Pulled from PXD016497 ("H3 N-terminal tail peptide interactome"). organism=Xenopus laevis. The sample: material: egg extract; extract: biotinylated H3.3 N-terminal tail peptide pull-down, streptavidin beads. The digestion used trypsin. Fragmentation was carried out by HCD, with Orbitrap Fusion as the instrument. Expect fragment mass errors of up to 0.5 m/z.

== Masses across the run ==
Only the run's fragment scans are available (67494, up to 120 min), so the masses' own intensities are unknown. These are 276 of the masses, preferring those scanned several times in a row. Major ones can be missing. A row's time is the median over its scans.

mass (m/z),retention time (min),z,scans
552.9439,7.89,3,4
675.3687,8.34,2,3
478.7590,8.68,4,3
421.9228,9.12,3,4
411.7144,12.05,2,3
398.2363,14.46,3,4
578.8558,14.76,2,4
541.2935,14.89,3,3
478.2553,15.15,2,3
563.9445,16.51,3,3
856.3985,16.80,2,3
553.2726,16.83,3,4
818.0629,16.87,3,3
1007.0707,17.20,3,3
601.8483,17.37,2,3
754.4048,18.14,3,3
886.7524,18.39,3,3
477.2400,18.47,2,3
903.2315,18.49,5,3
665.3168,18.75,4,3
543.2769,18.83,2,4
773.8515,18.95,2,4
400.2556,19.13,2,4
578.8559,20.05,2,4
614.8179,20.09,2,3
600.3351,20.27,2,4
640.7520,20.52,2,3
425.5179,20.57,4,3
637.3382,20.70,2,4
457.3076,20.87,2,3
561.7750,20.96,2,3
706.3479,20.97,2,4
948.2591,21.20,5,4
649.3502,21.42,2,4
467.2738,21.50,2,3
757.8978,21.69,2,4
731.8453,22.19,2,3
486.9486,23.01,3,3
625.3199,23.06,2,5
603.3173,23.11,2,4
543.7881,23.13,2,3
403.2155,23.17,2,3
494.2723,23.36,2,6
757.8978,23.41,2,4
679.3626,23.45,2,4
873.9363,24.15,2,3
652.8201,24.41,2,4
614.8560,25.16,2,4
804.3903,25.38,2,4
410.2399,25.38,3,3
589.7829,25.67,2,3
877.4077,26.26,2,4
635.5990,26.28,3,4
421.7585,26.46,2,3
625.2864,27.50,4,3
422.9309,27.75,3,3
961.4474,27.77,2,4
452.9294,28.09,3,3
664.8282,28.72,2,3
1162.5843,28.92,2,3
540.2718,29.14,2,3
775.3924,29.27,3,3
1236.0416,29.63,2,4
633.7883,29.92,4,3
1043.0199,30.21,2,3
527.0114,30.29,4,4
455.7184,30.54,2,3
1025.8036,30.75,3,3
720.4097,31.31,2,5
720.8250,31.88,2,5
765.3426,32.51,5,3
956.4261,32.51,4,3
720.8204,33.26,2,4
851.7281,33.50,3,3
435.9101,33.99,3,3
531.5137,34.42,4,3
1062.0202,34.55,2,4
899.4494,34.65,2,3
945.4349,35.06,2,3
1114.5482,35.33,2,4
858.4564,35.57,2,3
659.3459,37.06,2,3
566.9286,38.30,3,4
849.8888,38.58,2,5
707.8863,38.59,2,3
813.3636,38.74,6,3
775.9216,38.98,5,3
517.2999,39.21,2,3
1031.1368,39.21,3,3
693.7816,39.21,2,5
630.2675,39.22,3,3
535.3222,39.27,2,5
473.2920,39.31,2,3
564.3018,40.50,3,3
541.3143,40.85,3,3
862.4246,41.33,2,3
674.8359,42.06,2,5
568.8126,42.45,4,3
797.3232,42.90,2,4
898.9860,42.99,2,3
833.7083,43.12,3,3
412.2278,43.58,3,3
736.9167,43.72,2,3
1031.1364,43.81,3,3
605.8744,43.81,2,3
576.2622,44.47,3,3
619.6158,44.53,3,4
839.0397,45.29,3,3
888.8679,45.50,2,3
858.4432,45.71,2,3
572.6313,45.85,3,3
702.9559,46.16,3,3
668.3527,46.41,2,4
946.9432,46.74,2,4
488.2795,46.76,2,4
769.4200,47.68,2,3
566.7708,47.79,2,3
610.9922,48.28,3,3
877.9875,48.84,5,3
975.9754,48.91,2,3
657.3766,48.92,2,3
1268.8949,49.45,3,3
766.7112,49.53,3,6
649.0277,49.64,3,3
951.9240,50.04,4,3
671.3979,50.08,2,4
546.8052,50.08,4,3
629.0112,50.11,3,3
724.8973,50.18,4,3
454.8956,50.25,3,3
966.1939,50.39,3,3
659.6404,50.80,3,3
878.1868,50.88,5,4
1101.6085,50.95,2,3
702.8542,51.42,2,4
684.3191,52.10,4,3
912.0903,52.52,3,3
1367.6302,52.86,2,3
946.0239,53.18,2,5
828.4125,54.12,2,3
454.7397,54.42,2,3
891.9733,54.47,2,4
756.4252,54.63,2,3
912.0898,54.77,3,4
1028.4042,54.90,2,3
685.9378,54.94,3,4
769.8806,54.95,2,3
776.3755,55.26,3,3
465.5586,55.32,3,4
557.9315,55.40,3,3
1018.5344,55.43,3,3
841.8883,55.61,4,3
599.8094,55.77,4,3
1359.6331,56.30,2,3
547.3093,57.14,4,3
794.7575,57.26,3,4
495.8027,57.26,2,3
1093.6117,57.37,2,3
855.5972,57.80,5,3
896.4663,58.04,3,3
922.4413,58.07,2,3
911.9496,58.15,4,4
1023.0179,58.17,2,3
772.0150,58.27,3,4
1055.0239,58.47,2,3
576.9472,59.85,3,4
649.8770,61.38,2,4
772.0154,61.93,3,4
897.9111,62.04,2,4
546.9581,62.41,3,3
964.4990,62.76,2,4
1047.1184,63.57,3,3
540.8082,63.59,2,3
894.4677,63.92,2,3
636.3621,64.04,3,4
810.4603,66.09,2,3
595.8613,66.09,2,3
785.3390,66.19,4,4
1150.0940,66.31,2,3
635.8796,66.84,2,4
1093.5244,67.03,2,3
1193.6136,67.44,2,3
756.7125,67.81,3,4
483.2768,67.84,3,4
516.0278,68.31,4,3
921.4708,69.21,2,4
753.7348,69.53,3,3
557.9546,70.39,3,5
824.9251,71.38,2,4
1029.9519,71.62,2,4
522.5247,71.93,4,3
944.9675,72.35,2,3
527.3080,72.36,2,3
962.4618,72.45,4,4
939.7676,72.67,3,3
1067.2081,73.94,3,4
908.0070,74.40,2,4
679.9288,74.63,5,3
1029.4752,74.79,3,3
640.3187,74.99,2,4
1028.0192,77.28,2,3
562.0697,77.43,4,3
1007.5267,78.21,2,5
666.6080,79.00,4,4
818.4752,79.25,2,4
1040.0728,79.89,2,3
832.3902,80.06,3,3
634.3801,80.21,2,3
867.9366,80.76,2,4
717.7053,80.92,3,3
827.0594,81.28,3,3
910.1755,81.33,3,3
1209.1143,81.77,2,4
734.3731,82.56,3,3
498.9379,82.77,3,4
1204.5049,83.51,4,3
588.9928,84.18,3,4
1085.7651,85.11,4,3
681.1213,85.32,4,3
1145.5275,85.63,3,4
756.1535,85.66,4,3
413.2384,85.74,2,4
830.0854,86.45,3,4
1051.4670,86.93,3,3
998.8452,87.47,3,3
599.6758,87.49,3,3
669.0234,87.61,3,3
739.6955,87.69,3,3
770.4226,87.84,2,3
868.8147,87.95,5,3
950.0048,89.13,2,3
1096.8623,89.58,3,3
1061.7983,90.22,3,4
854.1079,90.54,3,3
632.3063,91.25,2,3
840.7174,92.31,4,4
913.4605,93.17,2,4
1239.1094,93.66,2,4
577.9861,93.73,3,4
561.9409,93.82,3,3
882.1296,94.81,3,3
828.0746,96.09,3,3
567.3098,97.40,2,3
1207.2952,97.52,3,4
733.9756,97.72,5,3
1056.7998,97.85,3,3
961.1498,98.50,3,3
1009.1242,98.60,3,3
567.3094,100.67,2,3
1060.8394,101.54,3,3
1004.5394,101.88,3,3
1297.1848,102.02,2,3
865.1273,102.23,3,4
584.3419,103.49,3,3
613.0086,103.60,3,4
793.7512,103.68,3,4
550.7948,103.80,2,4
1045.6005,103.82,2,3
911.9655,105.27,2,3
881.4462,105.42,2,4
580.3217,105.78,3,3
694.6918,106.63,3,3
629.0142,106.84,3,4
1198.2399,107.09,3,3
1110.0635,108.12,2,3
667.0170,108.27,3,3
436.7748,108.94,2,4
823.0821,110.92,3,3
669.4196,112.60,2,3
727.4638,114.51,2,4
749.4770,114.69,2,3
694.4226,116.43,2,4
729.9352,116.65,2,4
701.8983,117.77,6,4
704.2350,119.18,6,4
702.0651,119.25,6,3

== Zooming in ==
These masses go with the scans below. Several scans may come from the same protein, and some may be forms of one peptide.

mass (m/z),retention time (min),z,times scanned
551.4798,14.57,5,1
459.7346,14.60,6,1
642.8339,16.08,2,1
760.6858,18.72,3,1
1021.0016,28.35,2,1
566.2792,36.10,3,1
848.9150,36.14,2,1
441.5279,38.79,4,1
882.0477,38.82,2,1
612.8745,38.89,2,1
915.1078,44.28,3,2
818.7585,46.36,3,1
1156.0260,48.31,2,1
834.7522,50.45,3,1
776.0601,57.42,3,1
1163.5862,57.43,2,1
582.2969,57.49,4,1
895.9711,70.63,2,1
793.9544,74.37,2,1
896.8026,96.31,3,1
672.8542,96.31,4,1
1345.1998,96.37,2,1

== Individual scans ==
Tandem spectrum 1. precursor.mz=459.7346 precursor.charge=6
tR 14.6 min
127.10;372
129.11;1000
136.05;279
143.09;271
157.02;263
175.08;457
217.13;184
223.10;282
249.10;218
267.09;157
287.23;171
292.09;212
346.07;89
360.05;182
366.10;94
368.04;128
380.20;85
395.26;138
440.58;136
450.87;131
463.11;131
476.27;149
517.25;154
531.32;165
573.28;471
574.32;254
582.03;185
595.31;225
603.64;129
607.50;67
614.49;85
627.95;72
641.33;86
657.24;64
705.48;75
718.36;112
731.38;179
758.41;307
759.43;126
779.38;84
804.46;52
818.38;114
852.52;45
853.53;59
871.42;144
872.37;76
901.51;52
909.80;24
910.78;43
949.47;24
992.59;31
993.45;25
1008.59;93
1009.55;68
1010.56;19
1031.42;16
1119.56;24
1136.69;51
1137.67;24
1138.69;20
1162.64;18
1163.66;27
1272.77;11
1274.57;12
Top hit: GVAM[Oxidation]NPVEHPFGGGNHQHIGKPSTIR
Probability correct: 90%
From: Large ribosomal subunit protein uL2 (rpl8, P41116)
Matched peaks: y1 = 175.08, y4 = 476.27, y5 = 573.28, y5++ = 287.23, y7 = 758.41, y8 = 871.42, y9 = 1008.59, y10 = 1136.69, b2 = 157.02, y10-NH3 = 1119.56, a2 = 129.11, a7 = 657.24, y7 M+1 = 759.43, y8 M+1 = 872.37, y9 M+1 = 1009.55, y10 M+1 = 1137.67

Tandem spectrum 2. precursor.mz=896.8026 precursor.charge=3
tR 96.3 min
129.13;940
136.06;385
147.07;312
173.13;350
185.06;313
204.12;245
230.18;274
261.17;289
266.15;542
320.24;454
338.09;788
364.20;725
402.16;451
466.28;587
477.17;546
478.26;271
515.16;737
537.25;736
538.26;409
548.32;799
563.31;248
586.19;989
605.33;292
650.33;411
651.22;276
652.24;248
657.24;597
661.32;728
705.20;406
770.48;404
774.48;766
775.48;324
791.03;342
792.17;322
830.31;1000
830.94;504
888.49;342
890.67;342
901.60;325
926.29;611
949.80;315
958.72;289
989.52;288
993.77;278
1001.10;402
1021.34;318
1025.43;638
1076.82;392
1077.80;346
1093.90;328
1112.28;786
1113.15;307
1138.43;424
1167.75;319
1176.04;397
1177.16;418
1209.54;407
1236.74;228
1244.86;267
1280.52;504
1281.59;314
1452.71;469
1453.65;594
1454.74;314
Top hit: SLHQAILDETKGDYETILIALCGGK
Probability correct: 99%
From: Annexin (XELAEV_18010117mg, A0A974DTL0)
Matched peaks: y1 = 147.07, y2 = 204.12, y3 = 261.17, y4 = 364.20, y5 = 477.17, y6 = 548.32, y7 = 661.32, y8 = 774.48, y12 = 1280.52, y14 = 1452.71, y15++ = 791.03, y20++ = 1076.82, y21++ = 1112.28, y22++ = 1176.04, y23++ = 1244.86, y23+++ = 830.31, b3 = 338.09, b4 = 466.28, b5 = 537.25, b6 = 650.33, b11 = 1236.74, b13++ = 705.20, b16++ = 901.60, y1-H2O = 129.13, b9-H2O = 989.52, a2 = 173.13, immonium Y = 136.06, y8 M+1 = 775.48, y12 M+1 = 1281.59

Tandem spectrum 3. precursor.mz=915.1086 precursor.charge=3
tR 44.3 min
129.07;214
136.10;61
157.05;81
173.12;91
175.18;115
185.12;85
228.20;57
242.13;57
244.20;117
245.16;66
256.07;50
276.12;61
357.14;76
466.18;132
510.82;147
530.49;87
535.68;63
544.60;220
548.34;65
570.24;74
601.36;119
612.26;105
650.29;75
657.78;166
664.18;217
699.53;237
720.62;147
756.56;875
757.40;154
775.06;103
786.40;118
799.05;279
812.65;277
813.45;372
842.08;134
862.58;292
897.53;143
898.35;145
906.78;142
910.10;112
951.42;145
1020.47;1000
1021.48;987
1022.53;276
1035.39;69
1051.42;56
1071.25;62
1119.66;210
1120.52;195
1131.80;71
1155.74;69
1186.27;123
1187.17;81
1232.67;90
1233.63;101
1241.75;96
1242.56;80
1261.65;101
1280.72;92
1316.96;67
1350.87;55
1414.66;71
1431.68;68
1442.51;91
Top hit: LASTGGSEHGAYEHNIVPLQTDFSGR
Probability correct: 90%
From: Integrator complex subunit 14 (ints14.S, A0A1L8GSI6)
Matched peaks: y1 = 175.18, y4 = 466.18, y9 = 1020.47, y9++ = 510.82, y10 = 1119.66, y11 = 1232.67, y22++ = 1186.27, b2 = 185.12, b10 = 897.53, b14++ = 699.53, b15++ = 756.56, b17++ = 862.58, a2 or y1-H2O = 157.05, a3 or b6++ = 244.20, immonium Y = 136.10

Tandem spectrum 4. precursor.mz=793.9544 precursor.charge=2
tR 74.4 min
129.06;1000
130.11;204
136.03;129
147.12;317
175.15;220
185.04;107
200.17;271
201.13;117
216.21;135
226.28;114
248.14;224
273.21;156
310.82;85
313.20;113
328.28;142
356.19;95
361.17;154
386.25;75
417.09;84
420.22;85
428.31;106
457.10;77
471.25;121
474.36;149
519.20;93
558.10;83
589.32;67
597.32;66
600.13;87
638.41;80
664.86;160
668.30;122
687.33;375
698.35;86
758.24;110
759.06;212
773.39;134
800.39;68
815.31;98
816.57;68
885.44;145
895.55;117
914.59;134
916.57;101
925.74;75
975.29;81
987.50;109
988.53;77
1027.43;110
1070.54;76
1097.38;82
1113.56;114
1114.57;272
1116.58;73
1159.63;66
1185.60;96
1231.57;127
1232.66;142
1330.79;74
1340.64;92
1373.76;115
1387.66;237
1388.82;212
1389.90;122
Top hit: AKGVDEATIIDILTK
Probability correct: 99%
From: Annexin (XELAEV_18010117mg, A0A974DTL0)
Matched peaks: y1 = 147.12, y2 = 248.14, y3 = 361.17, y4 = 474.36, y5 = 589.32, y7 = 815.31, y8 = 916.57, y9 = 987.50, y10 = 1116.58, y11 = 1231.57, y12 = 1330.79, y13 = 1387.66, b2 = 200.17, b4 = 356.19, b5 = 471.25, b6 = 600.13, b9 = 885.44, b11 = 1113.56, y1-H2O = 129.06, y4-NH3 = 457.10, a4 = 328.28, y9 M+1 = 988.53, y13 M+1 = 1388.82

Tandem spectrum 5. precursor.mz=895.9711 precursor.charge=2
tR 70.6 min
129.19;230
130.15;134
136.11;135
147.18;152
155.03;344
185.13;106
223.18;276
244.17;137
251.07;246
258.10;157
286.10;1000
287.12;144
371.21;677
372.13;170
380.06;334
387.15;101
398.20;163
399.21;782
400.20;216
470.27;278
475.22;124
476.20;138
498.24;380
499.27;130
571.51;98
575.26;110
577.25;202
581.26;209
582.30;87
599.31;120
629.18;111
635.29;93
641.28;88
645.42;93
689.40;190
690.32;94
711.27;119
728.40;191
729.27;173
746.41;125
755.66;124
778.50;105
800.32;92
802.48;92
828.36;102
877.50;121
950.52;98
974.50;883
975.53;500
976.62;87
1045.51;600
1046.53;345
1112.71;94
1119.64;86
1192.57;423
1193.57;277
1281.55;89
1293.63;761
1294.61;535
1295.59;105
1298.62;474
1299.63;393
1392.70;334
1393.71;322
Top hit: none found

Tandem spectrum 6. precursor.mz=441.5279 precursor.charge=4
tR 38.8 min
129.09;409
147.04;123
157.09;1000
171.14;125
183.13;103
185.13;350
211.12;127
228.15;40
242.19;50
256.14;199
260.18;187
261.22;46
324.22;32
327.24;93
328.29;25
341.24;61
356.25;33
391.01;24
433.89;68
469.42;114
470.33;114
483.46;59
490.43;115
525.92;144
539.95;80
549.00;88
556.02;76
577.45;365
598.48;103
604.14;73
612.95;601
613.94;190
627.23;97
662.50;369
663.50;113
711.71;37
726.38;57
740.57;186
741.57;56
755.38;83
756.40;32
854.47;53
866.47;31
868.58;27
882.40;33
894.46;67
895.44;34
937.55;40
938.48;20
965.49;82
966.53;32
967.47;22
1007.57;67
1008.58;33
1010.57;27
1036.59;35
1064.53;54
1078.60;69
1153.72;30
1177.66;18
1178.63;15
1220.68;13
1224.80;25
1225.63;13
Top hit: AIVGVVAGGGRIDKPILK
Probability correct: 99%
From: Large ribosomal subunit protein uL2 (rpl8, P41116)
Matched peaks: y1 = 147.04, y2 = 260.18, y4 = 470.33, y5 = 598.48, y10++ = 549.00, y11 = 1153.72, y11++ = 577.45, y12 = 1224.80, y12++ = 612.95, y13++ = 662.50, y15++ = 740.57, b2 = 185.13, b4 = 341.24, b4++ = 171.14, b11 = 937.55, b11++ = 469.42, b12++ = 525.92, y1-H2O = 129.09, y2-H2O = 242.19, y3-NH3 = 356.25, a2 = 157.09, a3 = 256.14, y10-H2O++ or b17+++ = 539.95, b11 M+1 = 938.48, y12 M+1 = 1225.63

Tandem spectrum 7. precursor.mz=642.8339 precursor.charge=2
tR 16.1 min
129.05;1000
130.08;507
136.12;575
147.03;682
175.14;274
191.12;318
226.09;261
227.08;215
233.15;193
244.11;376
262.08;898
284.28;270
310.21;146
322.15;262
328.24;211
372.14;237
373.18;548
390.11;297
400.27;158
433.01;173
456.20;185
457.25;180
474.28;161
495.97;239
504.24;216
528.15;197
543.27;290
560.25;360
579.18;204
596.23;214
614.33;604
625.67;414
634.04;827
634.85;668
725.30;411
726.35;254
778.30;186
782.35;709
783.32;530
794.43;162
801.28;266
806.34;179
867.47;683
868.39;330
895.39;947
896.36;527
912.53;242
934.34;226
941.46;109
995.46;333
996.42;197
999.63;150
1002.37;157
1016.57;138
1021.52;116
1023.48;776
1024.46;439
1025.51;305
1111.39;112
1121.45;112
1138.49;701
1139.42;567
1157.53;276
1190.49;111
Top hit: RLYYEGLQDK
Probability correct: 95%
From: Hepatocyte growth factor-regulated tyrosine kinase substrate (hgs.L, Q7ZX24)
Matched peaks: y1 = 147.03, y2 = 262.08, y3 = 390.11, y5 = 560.25, b4 = 596.23, b5 = 725.30, b6 = 782.35, b7 = 895.39, b8 = 1023.48, b9 = 1138.49, y3-H2O = 372.14, y5-NH3 = 543.27, b4-NH3 = 579.18, b9-NH3 = 1121.45, a1 or y1-H2O = 129.05, prec-H2O++ = 634.04, immonium Y = 136.12, b5 M+1 = 726.35, b7 M+1 = 896.36, b8 M+1 = 1024.46, b9 M+1 = 1139.42

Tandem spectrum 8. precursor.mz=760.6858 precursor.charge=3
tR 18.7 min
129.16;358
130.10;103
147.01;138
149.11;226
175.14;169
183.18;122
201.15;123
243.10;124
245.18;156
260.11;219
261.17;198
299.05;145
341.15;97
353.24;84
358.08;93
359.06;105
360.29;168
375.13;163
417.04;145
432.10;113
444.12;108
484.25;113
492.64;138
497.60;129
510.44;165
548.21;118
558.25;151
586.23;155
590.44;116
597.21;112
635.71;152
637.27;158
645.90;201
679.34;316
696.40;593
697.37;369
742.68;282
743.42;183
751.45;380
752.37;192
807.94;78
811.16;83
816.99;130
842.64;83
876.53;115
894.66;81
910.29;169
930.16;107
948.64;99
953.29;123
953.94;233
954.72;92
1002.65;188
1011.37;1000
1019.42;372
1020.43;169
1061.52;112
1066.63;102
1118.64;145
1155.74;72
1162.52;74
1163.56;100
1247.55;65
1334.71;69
Top hit: MQDSGEEGLSQVGSNETVERK
Probability correct: 90%
From: Eyes absent homolog (XELAEV_18012051mg, A0A974DNB4)
Matched peaks: y1 = 147.01, y3 = 432.10, y9 = 1019.42, y9++ = 510.44, y10 = 1118.64, y15++ = 816.99, y17++ = 910.29, y18++ = 953.94, y19++ = 1011.37, b2 = 260.11, b3 = 375.13, b11 = 1162.52, y1-H2O = 129.16, y15-H2O++ = 807.94, b2-NH3 = 243.10, b3-NH3 = 358.08, b4-H2O = 444.12, b15-H2O++ = 751.45, y6-H2O or y14-H2O++ = 743.42, y9 M+1 = 1020.43

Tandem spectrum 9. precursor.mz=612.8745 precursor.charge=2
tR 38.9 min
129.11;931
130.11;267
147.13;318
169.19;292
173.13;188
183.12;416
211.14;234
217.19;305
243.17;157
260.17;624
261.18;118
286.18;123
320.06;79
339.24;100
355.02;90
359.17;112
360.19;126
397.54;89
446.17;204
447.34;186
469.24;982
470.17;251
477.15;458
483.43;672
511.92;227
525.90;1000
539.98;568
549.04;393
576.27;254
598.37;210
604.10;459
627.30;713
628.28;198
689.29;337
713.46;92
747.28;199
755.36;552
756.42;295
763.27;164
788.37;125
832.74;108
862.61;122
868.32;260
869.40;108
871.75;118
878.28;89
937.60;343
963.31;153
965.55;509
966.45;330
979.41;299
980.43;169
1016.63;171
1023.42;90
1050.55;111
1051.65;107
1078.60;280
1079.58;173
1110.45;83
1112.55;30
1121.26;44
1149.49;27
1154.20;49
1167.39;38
Against scan 6, the neutral mass is about 538.35 Da lighter. The peaks in common include that scan's y1, y2, y5 and y10++.
Top hit: AGGGRIDKPILK
Probability correct: 99%
From: Large ribosomal subunit protein uL2 (rpl8, P41116)
Matched peaks: y1 = 147.13, y2 = 260.17, y5 = 598.37, y6 = 713.46, y10++ = 549.04, b7 = 627.30, b8 = 755.36, b10 = 965.55, b10++ = 483.43, b11 = 1078.60, b2 or y1-H2O = 129.11, b4 or y2-NH3 = 243.17, b11++ or y10-H2O++ = 539.98, prec-H2O++ = 604.10, b7 M+1 = 628.28, b8 M+1 = 756.42, b10 M+1 = 966.45, b11 M+1 = 1079.58

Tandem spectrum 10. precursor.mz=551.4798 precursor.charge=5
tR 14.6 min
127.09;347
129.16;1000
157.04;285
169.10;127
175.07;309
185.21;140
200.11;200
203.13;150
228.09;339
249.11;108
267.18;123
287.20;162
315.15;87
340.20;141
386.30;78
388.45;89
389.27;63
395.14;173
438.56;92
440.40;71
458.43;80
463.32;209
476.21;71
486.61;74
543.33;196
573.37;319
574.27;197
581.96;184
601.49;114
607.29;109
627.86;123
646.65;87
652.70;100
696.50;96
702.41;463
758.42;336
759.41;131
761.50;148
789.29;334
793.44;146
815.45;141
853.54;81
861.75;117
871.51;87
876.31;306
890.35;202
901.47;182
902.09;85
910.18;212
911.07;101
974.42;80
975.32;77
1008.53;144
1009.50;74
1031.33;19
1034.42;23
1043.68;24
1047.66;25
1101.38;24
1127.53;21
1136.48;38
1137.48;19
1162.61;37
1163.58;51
Same neutral mass as scan 1, at another charge and at about the same time. Shared peaks include scan 1's b2, y1, y5, y5++, y7, y8, y9 and y10.
Top hit: GVAM[Oxidation]NPVEHPFGGGNHQHIGKPSTIR
Probability correct: 95%
From: Large ribosomal subunit protein uL2 (rpl8, P41116)
Matched peaks: y1 = 175.07, y5 = 573.37, y5++ = 287.20, y7 = 758.42, y8 = 871.51, y9 = 1008.53, y10 = 1136.48, y16++ = 853.54, y17++ = 902.09, b2 = 157.04, b3 = 228.09, b23+++ = 789.29, a2 = 129.16, a3 = 200.11, y7 M+1 = 759.41, y9 M+1 = 1009.50, y10 M+1 = 1137.48

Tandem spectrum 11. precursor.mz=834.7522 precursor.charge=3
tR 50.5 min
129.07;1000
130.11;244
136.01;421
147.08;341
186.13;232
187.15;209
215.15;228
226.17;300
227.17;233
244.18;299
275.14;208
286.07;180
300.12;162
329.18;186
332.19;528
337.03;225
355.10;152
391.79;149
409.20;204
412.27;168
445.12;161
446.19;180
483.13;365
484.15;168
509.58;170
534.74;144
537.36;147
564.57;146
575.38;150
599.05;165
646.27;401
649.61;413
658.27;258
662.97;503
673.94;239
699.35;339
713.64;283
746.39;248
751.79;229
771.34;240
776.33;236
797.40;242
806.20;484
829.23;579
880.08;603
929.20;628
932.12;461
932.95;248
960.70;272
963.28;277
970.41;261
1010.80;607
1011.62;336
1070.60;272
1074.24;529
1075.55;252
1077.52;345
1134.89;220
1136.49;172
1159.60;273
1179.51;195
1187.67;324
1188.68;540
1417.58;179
Top hit: RTELFVAAEGIHTGQFVYC[Trioxidation]GKK
Probability correct: 90%
From: Large ribosomal subunit protein uL2 (rpl8, P41116)
Matched peaks: y1 = 147.08, y2 = 275.14, y3 = 332.19, y4 = 483.13, y5 = 646.27, y9 = 1077.52, y11++ = 658.27, b6 = 746.39, b7++ = 409.20, b9++ = 509.58, b11 = 1187.67, b12++ = 662.97, b13++ = 713.64, b15++ = 806.20, b17++ = 929.20, b18++ = 1010.80, a1 or y1-H2O = 129.07, b15-NH3++ or b15-H2O++ = 797.40, immonium Y = 136.01

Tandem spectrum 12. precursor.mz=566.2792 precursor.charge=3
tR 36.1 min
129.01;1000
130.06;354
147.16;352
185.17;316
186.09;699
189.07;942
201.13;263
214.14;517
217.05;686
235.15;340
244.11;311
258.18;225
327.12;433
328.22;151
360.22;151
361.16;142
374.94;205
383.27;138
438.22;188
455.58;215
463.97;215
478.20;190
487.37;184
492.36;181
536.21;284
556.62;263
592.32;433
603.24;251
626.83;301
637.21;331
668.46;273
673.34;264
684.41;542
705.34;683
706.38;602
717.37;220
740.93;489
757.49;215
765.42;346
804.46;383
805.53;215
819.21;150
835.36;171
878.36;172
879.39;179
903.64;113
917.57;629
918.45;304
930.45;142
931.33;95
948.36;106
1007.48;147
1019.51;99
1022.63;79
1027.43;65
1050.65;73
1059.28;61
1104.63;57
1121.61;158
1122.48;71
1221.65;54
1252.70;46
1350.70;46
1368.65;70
Top hit: SEIDMNEIKAQYQK
Probability correct: 99%
From: Annexin (XELAEV_18010117mg, A0A974DTL0)
Matched peaks: y1 = 147.16, y3 = 438.22, y5 = 637.21, y6 = 765.42, y6++ = 383.27, y7 = 878.36, y8 = 1007.48, y9 = 1121.61, y10 = 1252.70, y10++ = 626.83, y11++ = 684.41, y12++ = 740.93, b2 = 217.05, b7 = 819.21, y1-H2O = 129.01, y2-NH3 = 258.18, y9-NH3 = 1104.63, y11-NH3 = 1350.70, b6-NH3 = 673.34, a2 = 189.07, y9 M+1 = 1122.48

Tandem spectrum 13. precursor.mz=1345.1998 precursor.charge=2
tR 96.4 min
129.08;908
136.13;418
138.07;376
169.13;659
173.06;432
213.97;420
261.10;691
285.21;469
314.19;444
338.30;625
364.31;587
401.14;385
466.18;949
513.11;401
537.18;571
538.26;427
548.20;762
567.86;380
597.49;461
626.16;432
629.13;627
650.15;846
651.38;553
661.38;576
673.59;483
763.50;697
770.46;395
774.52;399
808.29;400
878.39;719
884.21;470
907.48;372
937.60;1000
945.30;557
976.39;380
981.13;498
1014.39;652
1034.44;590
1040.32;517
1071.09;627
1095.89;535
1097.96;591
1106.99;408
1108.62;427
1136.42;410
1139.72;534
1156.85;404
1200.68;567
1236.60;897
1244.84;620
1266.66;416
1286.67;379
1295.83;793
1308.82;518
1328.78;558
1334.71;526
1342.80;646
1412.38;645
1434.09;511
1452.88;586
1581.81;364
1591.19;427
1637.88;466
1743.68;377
Top hit: SLHQAILDETKGDYETILIALCGGK via the M+1 peak
Probability correct: 99%
From: Annexin (XELAEV_18010117mg, A0A974DTL0)
Matched peaks: y3 = 261.10, y4 = 364.31, y6 = 548.20, y7 = 661.38, y8 = 774.52, y14 = 1452.88, y23++ = 1244.84, b3 = 338.30, b4 = 466.18, b5 = 537.18, b6 = 650.15, b7 = 763.50, b8 = 878.39, b10 = 1108.62, b11 = 1236.60, y1-H2O = 129.08, a2 = 173.06, immonium Y = 136.13

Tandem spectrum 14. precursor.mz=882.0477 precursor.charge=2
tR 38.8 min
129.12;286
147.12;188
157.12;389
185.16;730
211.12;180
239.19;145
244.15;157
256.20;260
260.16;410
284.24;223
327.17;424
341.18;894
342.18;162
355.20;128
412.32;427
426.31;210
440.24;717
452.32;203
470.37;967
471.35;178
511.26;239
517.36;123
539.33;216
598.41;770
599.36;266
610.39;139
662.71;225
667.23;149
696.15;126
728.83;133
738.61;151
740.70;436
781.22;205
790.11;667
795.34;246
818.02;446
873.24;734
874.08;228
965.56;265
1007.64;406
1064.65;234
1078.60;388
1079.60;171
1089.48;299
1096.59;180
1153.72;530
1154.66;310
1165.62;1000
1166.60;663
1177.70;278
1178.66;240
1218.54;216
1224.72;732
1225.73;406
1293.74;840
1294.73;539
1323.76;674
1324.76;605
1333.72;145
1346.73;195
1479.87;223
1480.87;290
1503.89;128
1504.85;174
The same neutral mass as scan 6, at another charge and at about the same time. The peaks in common include that scan's y1, y2, y4, y5, y11, y12, y13++ and y15++.
Top hit: AIVGVVAGGGRIDKPILK
Probability correct: 99%
From: Large ribosomal subunit protein uL2 (rpl8, P41116)
Matched peaks: y1 = 147.12, y2 = 260.16, y4 = 470.37, y5 = 598.41, y10 = 1096.59, y11 = 1153.72, y12 = 1224.72, y13 = 1323.76, y13++ = 662.71, y15 = 1479.87, y15++ = 740.70, y16++ = 790.11, b2 = 185.16, b3 = 284.24, b4 = 341.18, b5 = 440.24, b6 = 539.33, b7 = 610.39, b13 = 1165.62, b14 = 1293.74, b16 = 1503.89, y1-H2O = 129.12, y3-H2O = 355.20, y4-H2O = 452.32, y8-NH3 = 965.56, a2 = 157.12, a3 = 256.20, a5 = 412.32, a6 or y9-H2O++ = 511.26, prec-H2O++ = 873.24, y4 M+1 = 471.35, y5 M+1 = 599.36, y11 M+1 = 1154.66, b13 M+1 = 1166.60, y12 M+1 = 1225.73, b14 M+1 = 1294.73, y13 M+1 = 1324.76

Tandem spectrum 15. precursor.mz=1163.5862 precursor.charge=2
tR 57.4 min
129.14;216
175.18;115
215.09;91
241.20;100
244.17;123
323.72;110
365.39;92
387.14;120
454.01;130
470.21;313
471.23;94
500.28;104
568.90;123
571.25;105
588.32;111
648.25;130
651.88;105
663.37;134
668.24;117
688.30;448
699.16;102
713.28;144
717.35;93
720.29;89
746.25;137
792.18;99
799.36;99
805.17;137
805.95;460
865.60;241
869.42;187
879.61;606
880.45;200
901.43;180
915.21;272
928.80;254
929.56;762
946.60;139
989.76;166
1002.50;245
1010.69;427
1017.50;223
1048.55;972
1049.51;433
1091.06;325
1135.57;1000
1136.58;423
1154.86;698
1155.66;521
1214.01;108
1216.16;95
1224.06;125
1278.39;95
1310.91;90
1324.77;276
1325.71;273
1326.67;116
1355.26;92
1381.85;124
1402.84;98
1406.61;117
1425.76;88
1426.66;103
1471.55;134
Relative to scan 11, the neutral mass is about 176.08 Da lighter. Recurring here: scan 11's b15++ and b18++. Moved by the same mass: that scan's y5 to 470.21 (y4 here), y9 to 901.43 (y8 here).
Top hit: RTELFVAAEGIHTGQFVYCGK
Probability correct: 98%
From: Large ribosomal subunit protein uL2 (rpl8, P41116)
Matched peaks: y4 = 470.21, y8 = 901.43, y9 = 1002.50, b3 = 387.14, b4 = 500.28, b9 = 1017.50, b12 = 1324.77, b13 = 1425.76, b15++ = 805.95, b16++ = 879.61, b18++ = 1010.69, b2-NH3 = 241.20, b7-H2O = 799.36, a1 or y1-H2O = 129.14, prec-H2O++ = 1154.86, y4 M+1 = 471.23, b12 M+1 = 1325.71

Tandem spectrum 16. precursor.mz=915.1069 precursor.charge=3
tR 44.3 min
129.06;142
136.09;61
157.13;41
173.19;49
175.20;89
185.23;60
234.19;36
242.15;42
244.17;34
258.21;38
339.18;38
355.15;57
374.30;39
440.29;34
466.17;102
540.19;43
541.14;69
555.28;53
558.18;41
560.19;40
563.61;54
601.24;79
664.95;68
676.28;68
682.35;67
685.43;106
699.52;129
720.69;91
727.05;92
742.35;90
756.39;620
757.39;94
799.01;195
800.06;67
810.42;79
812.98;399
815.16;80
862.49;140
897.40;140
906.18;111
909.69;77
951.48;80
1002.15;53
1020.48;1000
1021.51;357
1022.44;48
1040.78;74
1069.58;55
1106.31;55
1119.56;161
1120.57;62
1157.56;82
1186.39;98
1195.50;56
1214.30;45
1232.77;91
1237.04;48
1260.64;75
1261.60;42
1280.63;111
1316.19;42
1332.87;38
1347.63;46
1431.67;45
The same precursor as scan 3 and at about the same time. The peaks in common include scan 3's b15++, b17++, y1, y4, y9, y10, y11 and y22++.
Top hit: LASTGGSEHGAYEHNIVPLQTDFSGR
Probability correct: 99%
From: Integrator complex subunit 14 (ints14.S, A0A1L8GSI6)
Matched peaks: y1 = 175.20, y4 = 466.17, y6 = 682.35, y7 = 810.42, y9 = 1020.48, y10 = 1119.56, y11 = 1232.77, y13++ = 742.35, y21++ = 1157.56, y22++ = 1186.39, y23++ = 1237.04, b2 = 185.23, b10 = 897.40, b13 = 1260.64, b14++ = 699.52, b15++ = 756.39, b16++ = 812.98, b17++ = 862.49, b4-H2O = 355.15, b8-H2O = 685.43, a3 = 244.17, immonium Y = 136.09, y9 M+1 = 1021.51, y10 M+1 = 1120.57, b13 M+1 = 1261.60

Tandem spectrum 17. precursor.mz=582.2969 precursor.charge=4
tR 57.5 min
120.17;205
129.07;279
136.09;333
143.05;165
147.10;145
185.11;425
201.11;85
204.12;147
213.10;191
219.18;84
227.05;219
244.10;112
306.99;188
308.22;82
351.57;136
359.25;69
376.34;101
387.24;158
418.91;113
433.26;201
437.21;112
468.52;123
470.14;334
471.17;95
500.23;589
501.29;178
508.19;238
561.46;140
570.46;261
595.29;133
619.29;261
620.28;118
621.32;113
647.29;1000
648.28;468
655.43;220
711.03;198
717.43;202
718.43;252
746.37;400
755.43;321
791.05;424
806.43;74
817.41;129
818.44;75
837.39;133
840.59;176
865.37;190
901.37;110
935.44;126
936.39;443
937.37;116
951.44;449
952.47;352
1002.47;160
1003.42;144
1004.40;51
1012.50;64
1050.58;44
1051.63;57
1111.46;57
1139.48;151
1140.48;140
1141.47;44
The same neutral mass as scan 15, in a different charge state and at about the same time. Shared peaks include scan 15's b3, b4, y4, y8 and y9.
Top hit: RTELFVAAEGIHTGQFVYCGK
Probability correct: 99%
From: Large ribosomal subunit protein uL2 (rpl8, P41116)
Matched peaks: y1 = 147.10, y2 = 204.12, y3 = 306.99, y4 = 470.14, y8 = 901.37, y9 = 1002.47, y10 = 1139.48, y10++ = 570.46, y12++ = 655.43, y14++ = 755.43, y15++ = 791.05, y16++ = 840.59, b3 = 387.24, b4 = 500.23, b5 = 647.29, b6 = 746.37, b7 = 817.41, a3 = 359.25, a5 = 619.29, a1 or y1-H2O = 129.07, immonium F = 120.17, immonium Y = 136.09, y4 M+1 = 471.17, b4 M+1 = 501.29, b5 M+1 = 648.28, b7 M+1 = 818.44

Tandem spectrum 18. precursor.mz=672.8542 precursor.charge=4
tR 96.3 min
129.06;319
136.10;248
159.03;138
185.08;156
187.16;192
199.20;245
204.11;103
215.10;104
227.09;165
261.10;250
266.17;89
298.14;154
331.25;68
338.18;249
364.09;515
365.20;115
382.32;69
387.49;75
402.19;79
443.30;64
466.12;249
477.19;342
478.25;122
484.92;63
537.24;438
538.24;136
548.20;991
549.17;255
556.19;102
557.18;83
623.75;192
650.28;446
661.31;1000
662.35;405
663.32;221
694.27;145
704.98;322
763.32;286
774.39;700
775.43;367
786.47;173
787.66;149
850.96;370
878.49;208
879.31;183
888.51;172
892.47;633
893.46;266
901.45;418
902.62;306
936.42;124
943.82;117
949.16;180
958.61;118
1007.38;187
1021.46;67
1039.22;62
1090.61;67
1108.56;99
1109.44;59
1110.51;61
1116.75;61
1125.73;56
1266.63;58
Same neutral mass as scan 2, at another charge and at about the same time. The peaks in common include that scan's b16++, y2, y3, y4, y5, y6, y7 and y8.
Top hit: SLHQAILDETKGDYETILIALCGGK
Probability correct: 99%
From: Annexin (XELAEV_18010117mg, A0A974DTL0)
Matched peaks: y2 = 204.11, y3 = 261.10, y4 = 364.09, y5 = 477.19, y6 = 548.20, y7 = 661.31, y7++ = 331.25, y8 = 774.39, b3 = 338.18, b4 = 466.12, b5 = 537.24, b6 = 650.28, b7 = 763.32, b7++ = 382.32, b8 = 878.49, b9 = 1007.38, b10 = 1108.56, b13++ = 704.98, b14++ = 786.47, b15++ = 850.96, b16++ = 901.45, y1-H2O = 129.06, b10-H2O = 1090.61, b16-H2O++ = 892.47, b17-H2O++ = 949.16, immonium Y = 136.10, y4 M+1 = 365.20, y5 M+1 = 478.25, b5 M+1 = 538.24, y6 M+1 = 549.17, y7 M+1 = 662.35, y8 M+1 = 775.43, b10 M+1 = 1109.44

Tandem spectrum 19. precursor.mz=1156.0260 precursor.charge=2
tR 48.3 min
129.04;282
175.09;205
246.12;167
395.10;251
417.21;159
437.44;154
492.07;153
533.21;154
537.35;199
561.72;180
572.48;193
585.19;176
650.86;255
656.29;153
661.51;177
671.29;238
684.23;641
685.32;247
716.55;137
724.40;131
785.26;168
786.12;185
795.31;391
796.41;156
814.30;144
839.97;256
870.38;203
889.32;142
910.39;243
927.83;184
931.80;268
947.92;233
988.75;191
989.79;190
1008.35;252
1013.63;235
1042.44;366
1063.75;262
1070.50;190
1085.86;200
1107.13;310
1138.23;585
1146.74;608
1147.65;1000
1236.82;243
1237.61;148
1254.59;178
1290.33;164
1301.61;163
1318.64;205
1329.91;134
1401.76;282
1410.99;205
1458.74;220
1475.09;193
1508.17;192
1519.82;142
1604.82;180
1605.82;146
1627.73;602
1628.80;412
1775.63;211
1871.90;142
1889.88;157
Top hit: VEGHNFPEFKESDAMFAAER
Probability correct: 99%
From: Hepatocyte growth factor-regulated tyrosine kinase substrate (hgs.L, Q7ZX24)
Matched peaks: y1 = 175.09, y6 = 724.40, y7 = 795.31, y11 = 1254.59, y14 = 1627.73, y14++ = 814.30, y17++ = 1013.63, y18++ = 1042.44, b5 = 537.35, b6 = 684.23, y16-NH3 = 1871.90, a4 = 395.10, a6 = 656.29, y8 or b8 = 910.39, y12 or b12 = 1401.76, prec-H2O++ = 1146.74, b6 M+1 = 685.32, y7 M+1 = 796.41, y14 M+1 = 1628.80

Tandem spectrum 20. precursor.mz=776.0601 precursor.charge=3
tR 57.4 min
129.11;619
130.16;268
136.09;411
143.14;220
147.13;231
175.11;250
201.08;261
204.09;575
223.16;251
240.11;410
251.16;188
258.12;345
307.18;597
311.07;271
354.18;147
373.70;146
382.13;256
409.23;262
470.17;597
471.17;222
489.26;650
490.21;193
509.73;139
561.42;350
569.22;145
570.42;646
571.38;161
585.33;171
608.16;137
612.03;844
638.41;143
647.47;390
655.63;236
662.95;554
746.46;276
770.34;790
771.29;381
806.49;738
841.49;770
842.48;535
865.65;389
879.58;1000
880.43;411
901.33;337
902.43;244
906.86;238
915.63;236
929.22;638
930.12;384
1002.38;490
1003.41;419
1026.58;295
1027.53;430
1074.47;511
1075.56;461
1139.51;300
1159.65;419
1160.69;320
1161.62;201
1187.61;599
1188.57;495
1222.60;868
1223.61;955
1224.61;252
The same neutral mass as scan 17, at another charge and at about the same time. Recurring here: scan 17's y2, y3, y4, y8, y9, y10, y10++ and y12++.
Top hit: RTELFVAAEGIHTGQFVYCGK
Probability correct: 99%
From: Large ribosomal subunit protein uL2 (rpl8, P41116)
Matched peaks: y1 = 147.13, y2 = 204.09, y3 = 307.18, y4 = 470.17, y5 = 569.22, y8 = 901.33, y9 = 1002.38, y10 = 1139.51, y10++ = 570.42, y12++ = 655.63, b2 = 258.12, b6++ = 373.70, b7++ = 409.23, b9++ = 509.73, b10 = 1074.47, b11 = 1187.61, b12++ = 662.95, b16++ = 879.58, b17++ = 929.22, b2-H2O = 240.11, b11-H2O++ = 585.33, a1 or y1-H2O = 129.11, y18+++ or b5 = 647.47, b6 or y14-H2O++ = 746.46, prec-H2O+++ = 770.34, immonium Y = 136.09, y4 M+1 = 471.17, y8 M+1 = 902.43, b11 M+1 = 1188.57

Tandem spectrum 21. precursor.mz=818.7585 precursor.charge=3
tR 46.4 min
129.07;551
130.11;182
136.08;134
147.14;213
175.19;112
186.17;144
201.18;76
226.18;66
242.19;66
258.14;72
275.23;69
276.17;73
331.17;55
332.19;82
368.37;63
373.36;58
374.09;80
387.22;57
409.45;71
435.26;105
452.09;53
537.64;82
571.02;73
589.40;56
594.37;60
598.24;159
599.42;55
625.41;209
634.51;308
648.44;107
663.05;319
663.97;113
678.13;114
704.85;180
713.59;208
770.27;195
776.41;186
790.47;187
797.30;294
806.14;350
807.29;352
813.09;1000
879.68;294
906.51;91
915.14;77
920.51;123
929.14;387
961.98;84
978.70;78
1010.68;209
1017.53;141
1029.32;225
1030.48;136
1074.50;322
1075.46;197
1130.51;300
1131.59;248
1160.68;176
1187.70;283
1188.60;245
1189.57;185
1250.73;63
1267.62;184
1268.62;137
Relative to scan 11, the neutral mass is about 47.98 Da lighter. Shared peaks include that scan's b12++, b13++, b15++, b17++, b18++, y1, y2 and y3. Moved by the same mass, divided by the ion's charge: that scan's y4 to 435.26, y5 to 598.24, y11++ to 634.51.
Top hit: RTELFVAAEGIHTGQFVYCGKK
Probability correct: 99%
From: Large ribosomal subunit protein uL2 (rpl8, P41116)
Matched peaks: y1 = 147.14, y2 = 275.23, y3 = 332.19, y4 = 435.26, y5 = 598.24, y10 = 1130.51, y11 = 1267.62, y11++ = 634.51, b2 = 258.14, b3 = 387.22, b7++ = 409.45, b9 = 1017.53, b10 = 1074.50, b11 = 1187.70, b11++ = 594.37, b12++ = 663.05, b13++ = 713.59, b15++ = 806.14, b16++ = 879.68, b17++ = 929.14, b18++ = 1010.68, b21+++ = 770.27, y11-H2O++ = 625.41, a1 or y1-H2O = 129.07, b15+++ or b10++ = 537.64, b13-NH3++ or b13-H2O++ = 704.85, prec-H2O+++ = 813.09, immonium Y = 136.08, y5 M+1 = 599.42, b10 M+1 = 1075.46, y10 M+1 = 1131.59, b11 M+1 = 1188.60, y11 M+1 = 1268.62

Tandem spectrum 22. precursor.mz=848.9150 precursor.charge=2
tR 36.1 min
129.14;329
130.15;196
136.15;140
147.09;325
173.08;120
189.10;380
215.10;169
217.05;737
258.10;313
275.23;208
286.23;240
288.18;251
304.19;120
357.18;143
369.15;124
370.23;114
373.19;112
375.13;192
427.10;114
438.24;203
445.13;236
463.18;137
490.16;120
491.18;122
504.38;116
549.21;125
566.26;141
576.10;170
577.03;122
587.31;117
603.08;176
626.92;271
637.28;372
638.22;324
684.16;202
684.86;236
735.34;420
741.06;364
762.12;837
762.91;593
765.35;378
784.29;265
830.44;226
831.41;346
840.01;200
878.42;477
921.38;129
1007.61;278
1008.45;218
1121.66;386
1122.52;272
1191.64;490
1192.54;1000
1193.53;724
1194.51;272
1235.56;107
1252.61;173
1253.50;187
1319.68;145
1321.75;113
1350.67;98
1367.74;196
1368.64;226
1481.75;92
Same neutral mass as scan 12, at another charge and at about the same time. Recurring here: scan 12's y5, y6, y7, y8, y9, y10, y10++ and y12++.
Top hit: SEIDMNEIKAQYQK
Probability correct: 99%
From: Annexin (XELAEV_18010117mg, A0A974DTL0)
Matched peaks: y1 = 147.09, y2 = 275.23, y3 = 438.24, y4 = 566.26, y5 = 637.28, y6 = 765.35, y7 = 878.42, y8 = 1007.61, y8++ = 504.38, y9 = 1121.66, y10 = 1252.61, y10++ = 626.92, y11 = 1367.74, y12++ = 741.06, b2 = 217.05, b4 = 445.13, b5 = 576.10, y1-H2O = 129.14, y4-NH3 = 549.21, y10-NH3 = 1235.56, y11-NH3 = 1350.67, b4-H2O = 427.10, a2 = 189.10, prec-H2O++ = 840.01, immonium Y = 136.15, y8 M+1 = 1008.45, y9 M+1 = 1122.52

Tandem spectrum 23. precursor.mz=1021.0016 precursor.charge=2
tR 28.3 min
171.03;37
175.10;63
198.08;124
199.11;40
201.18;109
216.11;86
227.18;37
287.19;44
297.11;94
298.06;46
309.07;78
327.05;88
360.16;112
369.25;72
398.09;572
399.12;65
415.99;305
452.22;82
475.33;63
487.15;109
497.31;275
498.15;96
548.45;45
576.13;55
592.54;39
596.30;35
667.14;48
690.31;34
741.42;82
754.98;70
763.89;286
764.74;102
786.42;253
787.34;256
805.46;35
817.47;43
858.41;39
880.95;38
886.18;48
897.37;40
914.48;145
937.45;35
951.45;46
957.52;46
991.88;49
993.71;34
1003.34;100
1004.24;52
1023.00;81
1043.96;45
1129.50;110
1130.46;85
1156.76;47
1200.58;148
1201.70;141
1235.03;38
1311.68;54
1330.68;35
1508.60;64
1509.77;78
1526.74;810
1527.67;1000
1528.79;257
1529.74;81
Top hit: AENTVPTQASQQPLTDNAR
Probability correct: 99%
From: Eyes absent homolog (XELAEV_18012051mg, A0A974DNB4)
Matched peaks: y1 = 175.10, y3 = 360.16, y4 = 475.33, y5 = 576.13, y7 = 786.42, y8 = 914.48, y10 = 1129.50, y11 = 1200.58, y14 = 1526.74, y14++ = 763.89, b2 = 201.18, b4 = 415.99, y8-NH3 = 897.37, y12-NH3 = 1311.68, y14-NH3 = 1509.77, y14-H2O++ = 754.98, b3-H2O = 297.11, b4-H2O = 398.09, b5-H2O = 497.31, a3 = 287.19, a5 = 487.15, y10 M+1 = 1130.46, y11 M+1 = 1201.70

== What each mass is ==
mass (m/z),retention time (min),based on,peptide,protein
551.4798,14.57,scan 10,GVAM[Oxidation]NPVEHPFGGGNHQHIGKPSTIR,rpl8
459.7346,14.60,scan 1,GVAM[Oxidation]NPVEHPFGGGNHQHIGKPSTIR,rpl8
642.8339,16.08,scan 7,RLYYEGLQDK,hgs.L
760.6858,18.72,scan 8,MQDSGEEGLSQVGSNETVERK,Eyes absent homolog (A0A974DNB4)
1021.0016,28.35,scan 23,AENTVPTQASQQPLTDNAR,Eyes absent homolog (A0A974DNB4)
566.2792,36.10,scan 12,SEIDMNEIKAQYQK,Annexin (A0A974DTL0)
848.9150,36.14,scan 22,SEIDMNEIKAQYQK,Annexin (A0A974DTL0)
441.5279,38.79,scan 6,AIVGVVAGGGRIDKPILK,rpl8
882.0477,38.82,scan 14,AIVGVVAGGGRIDKPILK,rpl8
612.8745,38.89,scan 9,AGGGRIDKPILK,rpl8
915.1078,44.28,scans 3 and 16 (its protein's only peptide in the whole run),LASTGGSEHGAYEHNIVPLQTDFSGR,ints14.S (rests on one peptide)
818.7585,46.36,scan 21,RTELFVAAEGIHTGQFVYCGKK,rpl8
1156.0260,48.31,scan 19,VEGHNFPEFKESDAMFAAER,hgs.L
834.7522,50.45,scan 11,RTELFVAAEGIHTGQFVYC[Trioxidation]GKK,rpl8
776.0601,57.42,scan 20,RTELFVAAEGIHTGQFVYCGK,rpl8
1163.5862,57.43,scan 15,RTELFVAAEGIHTGQFVYCGK,rpl8
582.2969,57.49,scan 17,RTELFVAAEGIHTGQFVYCGK,rpl8
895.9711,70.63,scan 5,unlabelled,-
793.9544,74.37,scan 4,AKGVDEATIIDILTK,Annexin (A0A974DTL0)
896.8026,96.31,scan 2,SLHQAILDETKGDYETILIALCGGK,Annexin (A0A974DTL0)
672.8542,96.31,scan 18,SLHQAILDETKGDYETILIALCGGK,Annexin (A0A974DTL0)
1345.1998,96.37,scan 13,SLHQAILDETKGDYETILIALCGGK via the M+1 peak,Annexin (A0A974DTL0)

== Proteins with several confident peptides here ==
- Scans 1, 6, 9, 10, 11, 14, 15, 17, 20 and 21: 5 peptides of Large ribosomal subunit protein uL2 (rpl8, P41116). These scans cover residues 72-93, 164-181 and 201-226 of its 257 residues.
- Scans 2, 4, 12, 13, 18 and 22: 3 peptides of Annexin (XELAEV_18010117mg, A0A974DTL0). These scans cover residues 49-63, 296-309 and 314-338 of its 338 residues.
- Scans 7 and 19: 2 peptides of Hepatocyte growth factor-regulated tyrosine kinase substrate (hgs.L, Q7ZX24). These scans cover residues 137-156 and 441-450 of its 751 residues.
- Scans 8 and 23: 2 peptides of Eyes absent homolog (XELAEV_18012051mg, A0A974DNB4). These scans cover residues 20-40 and 241-259 of its 566 residues.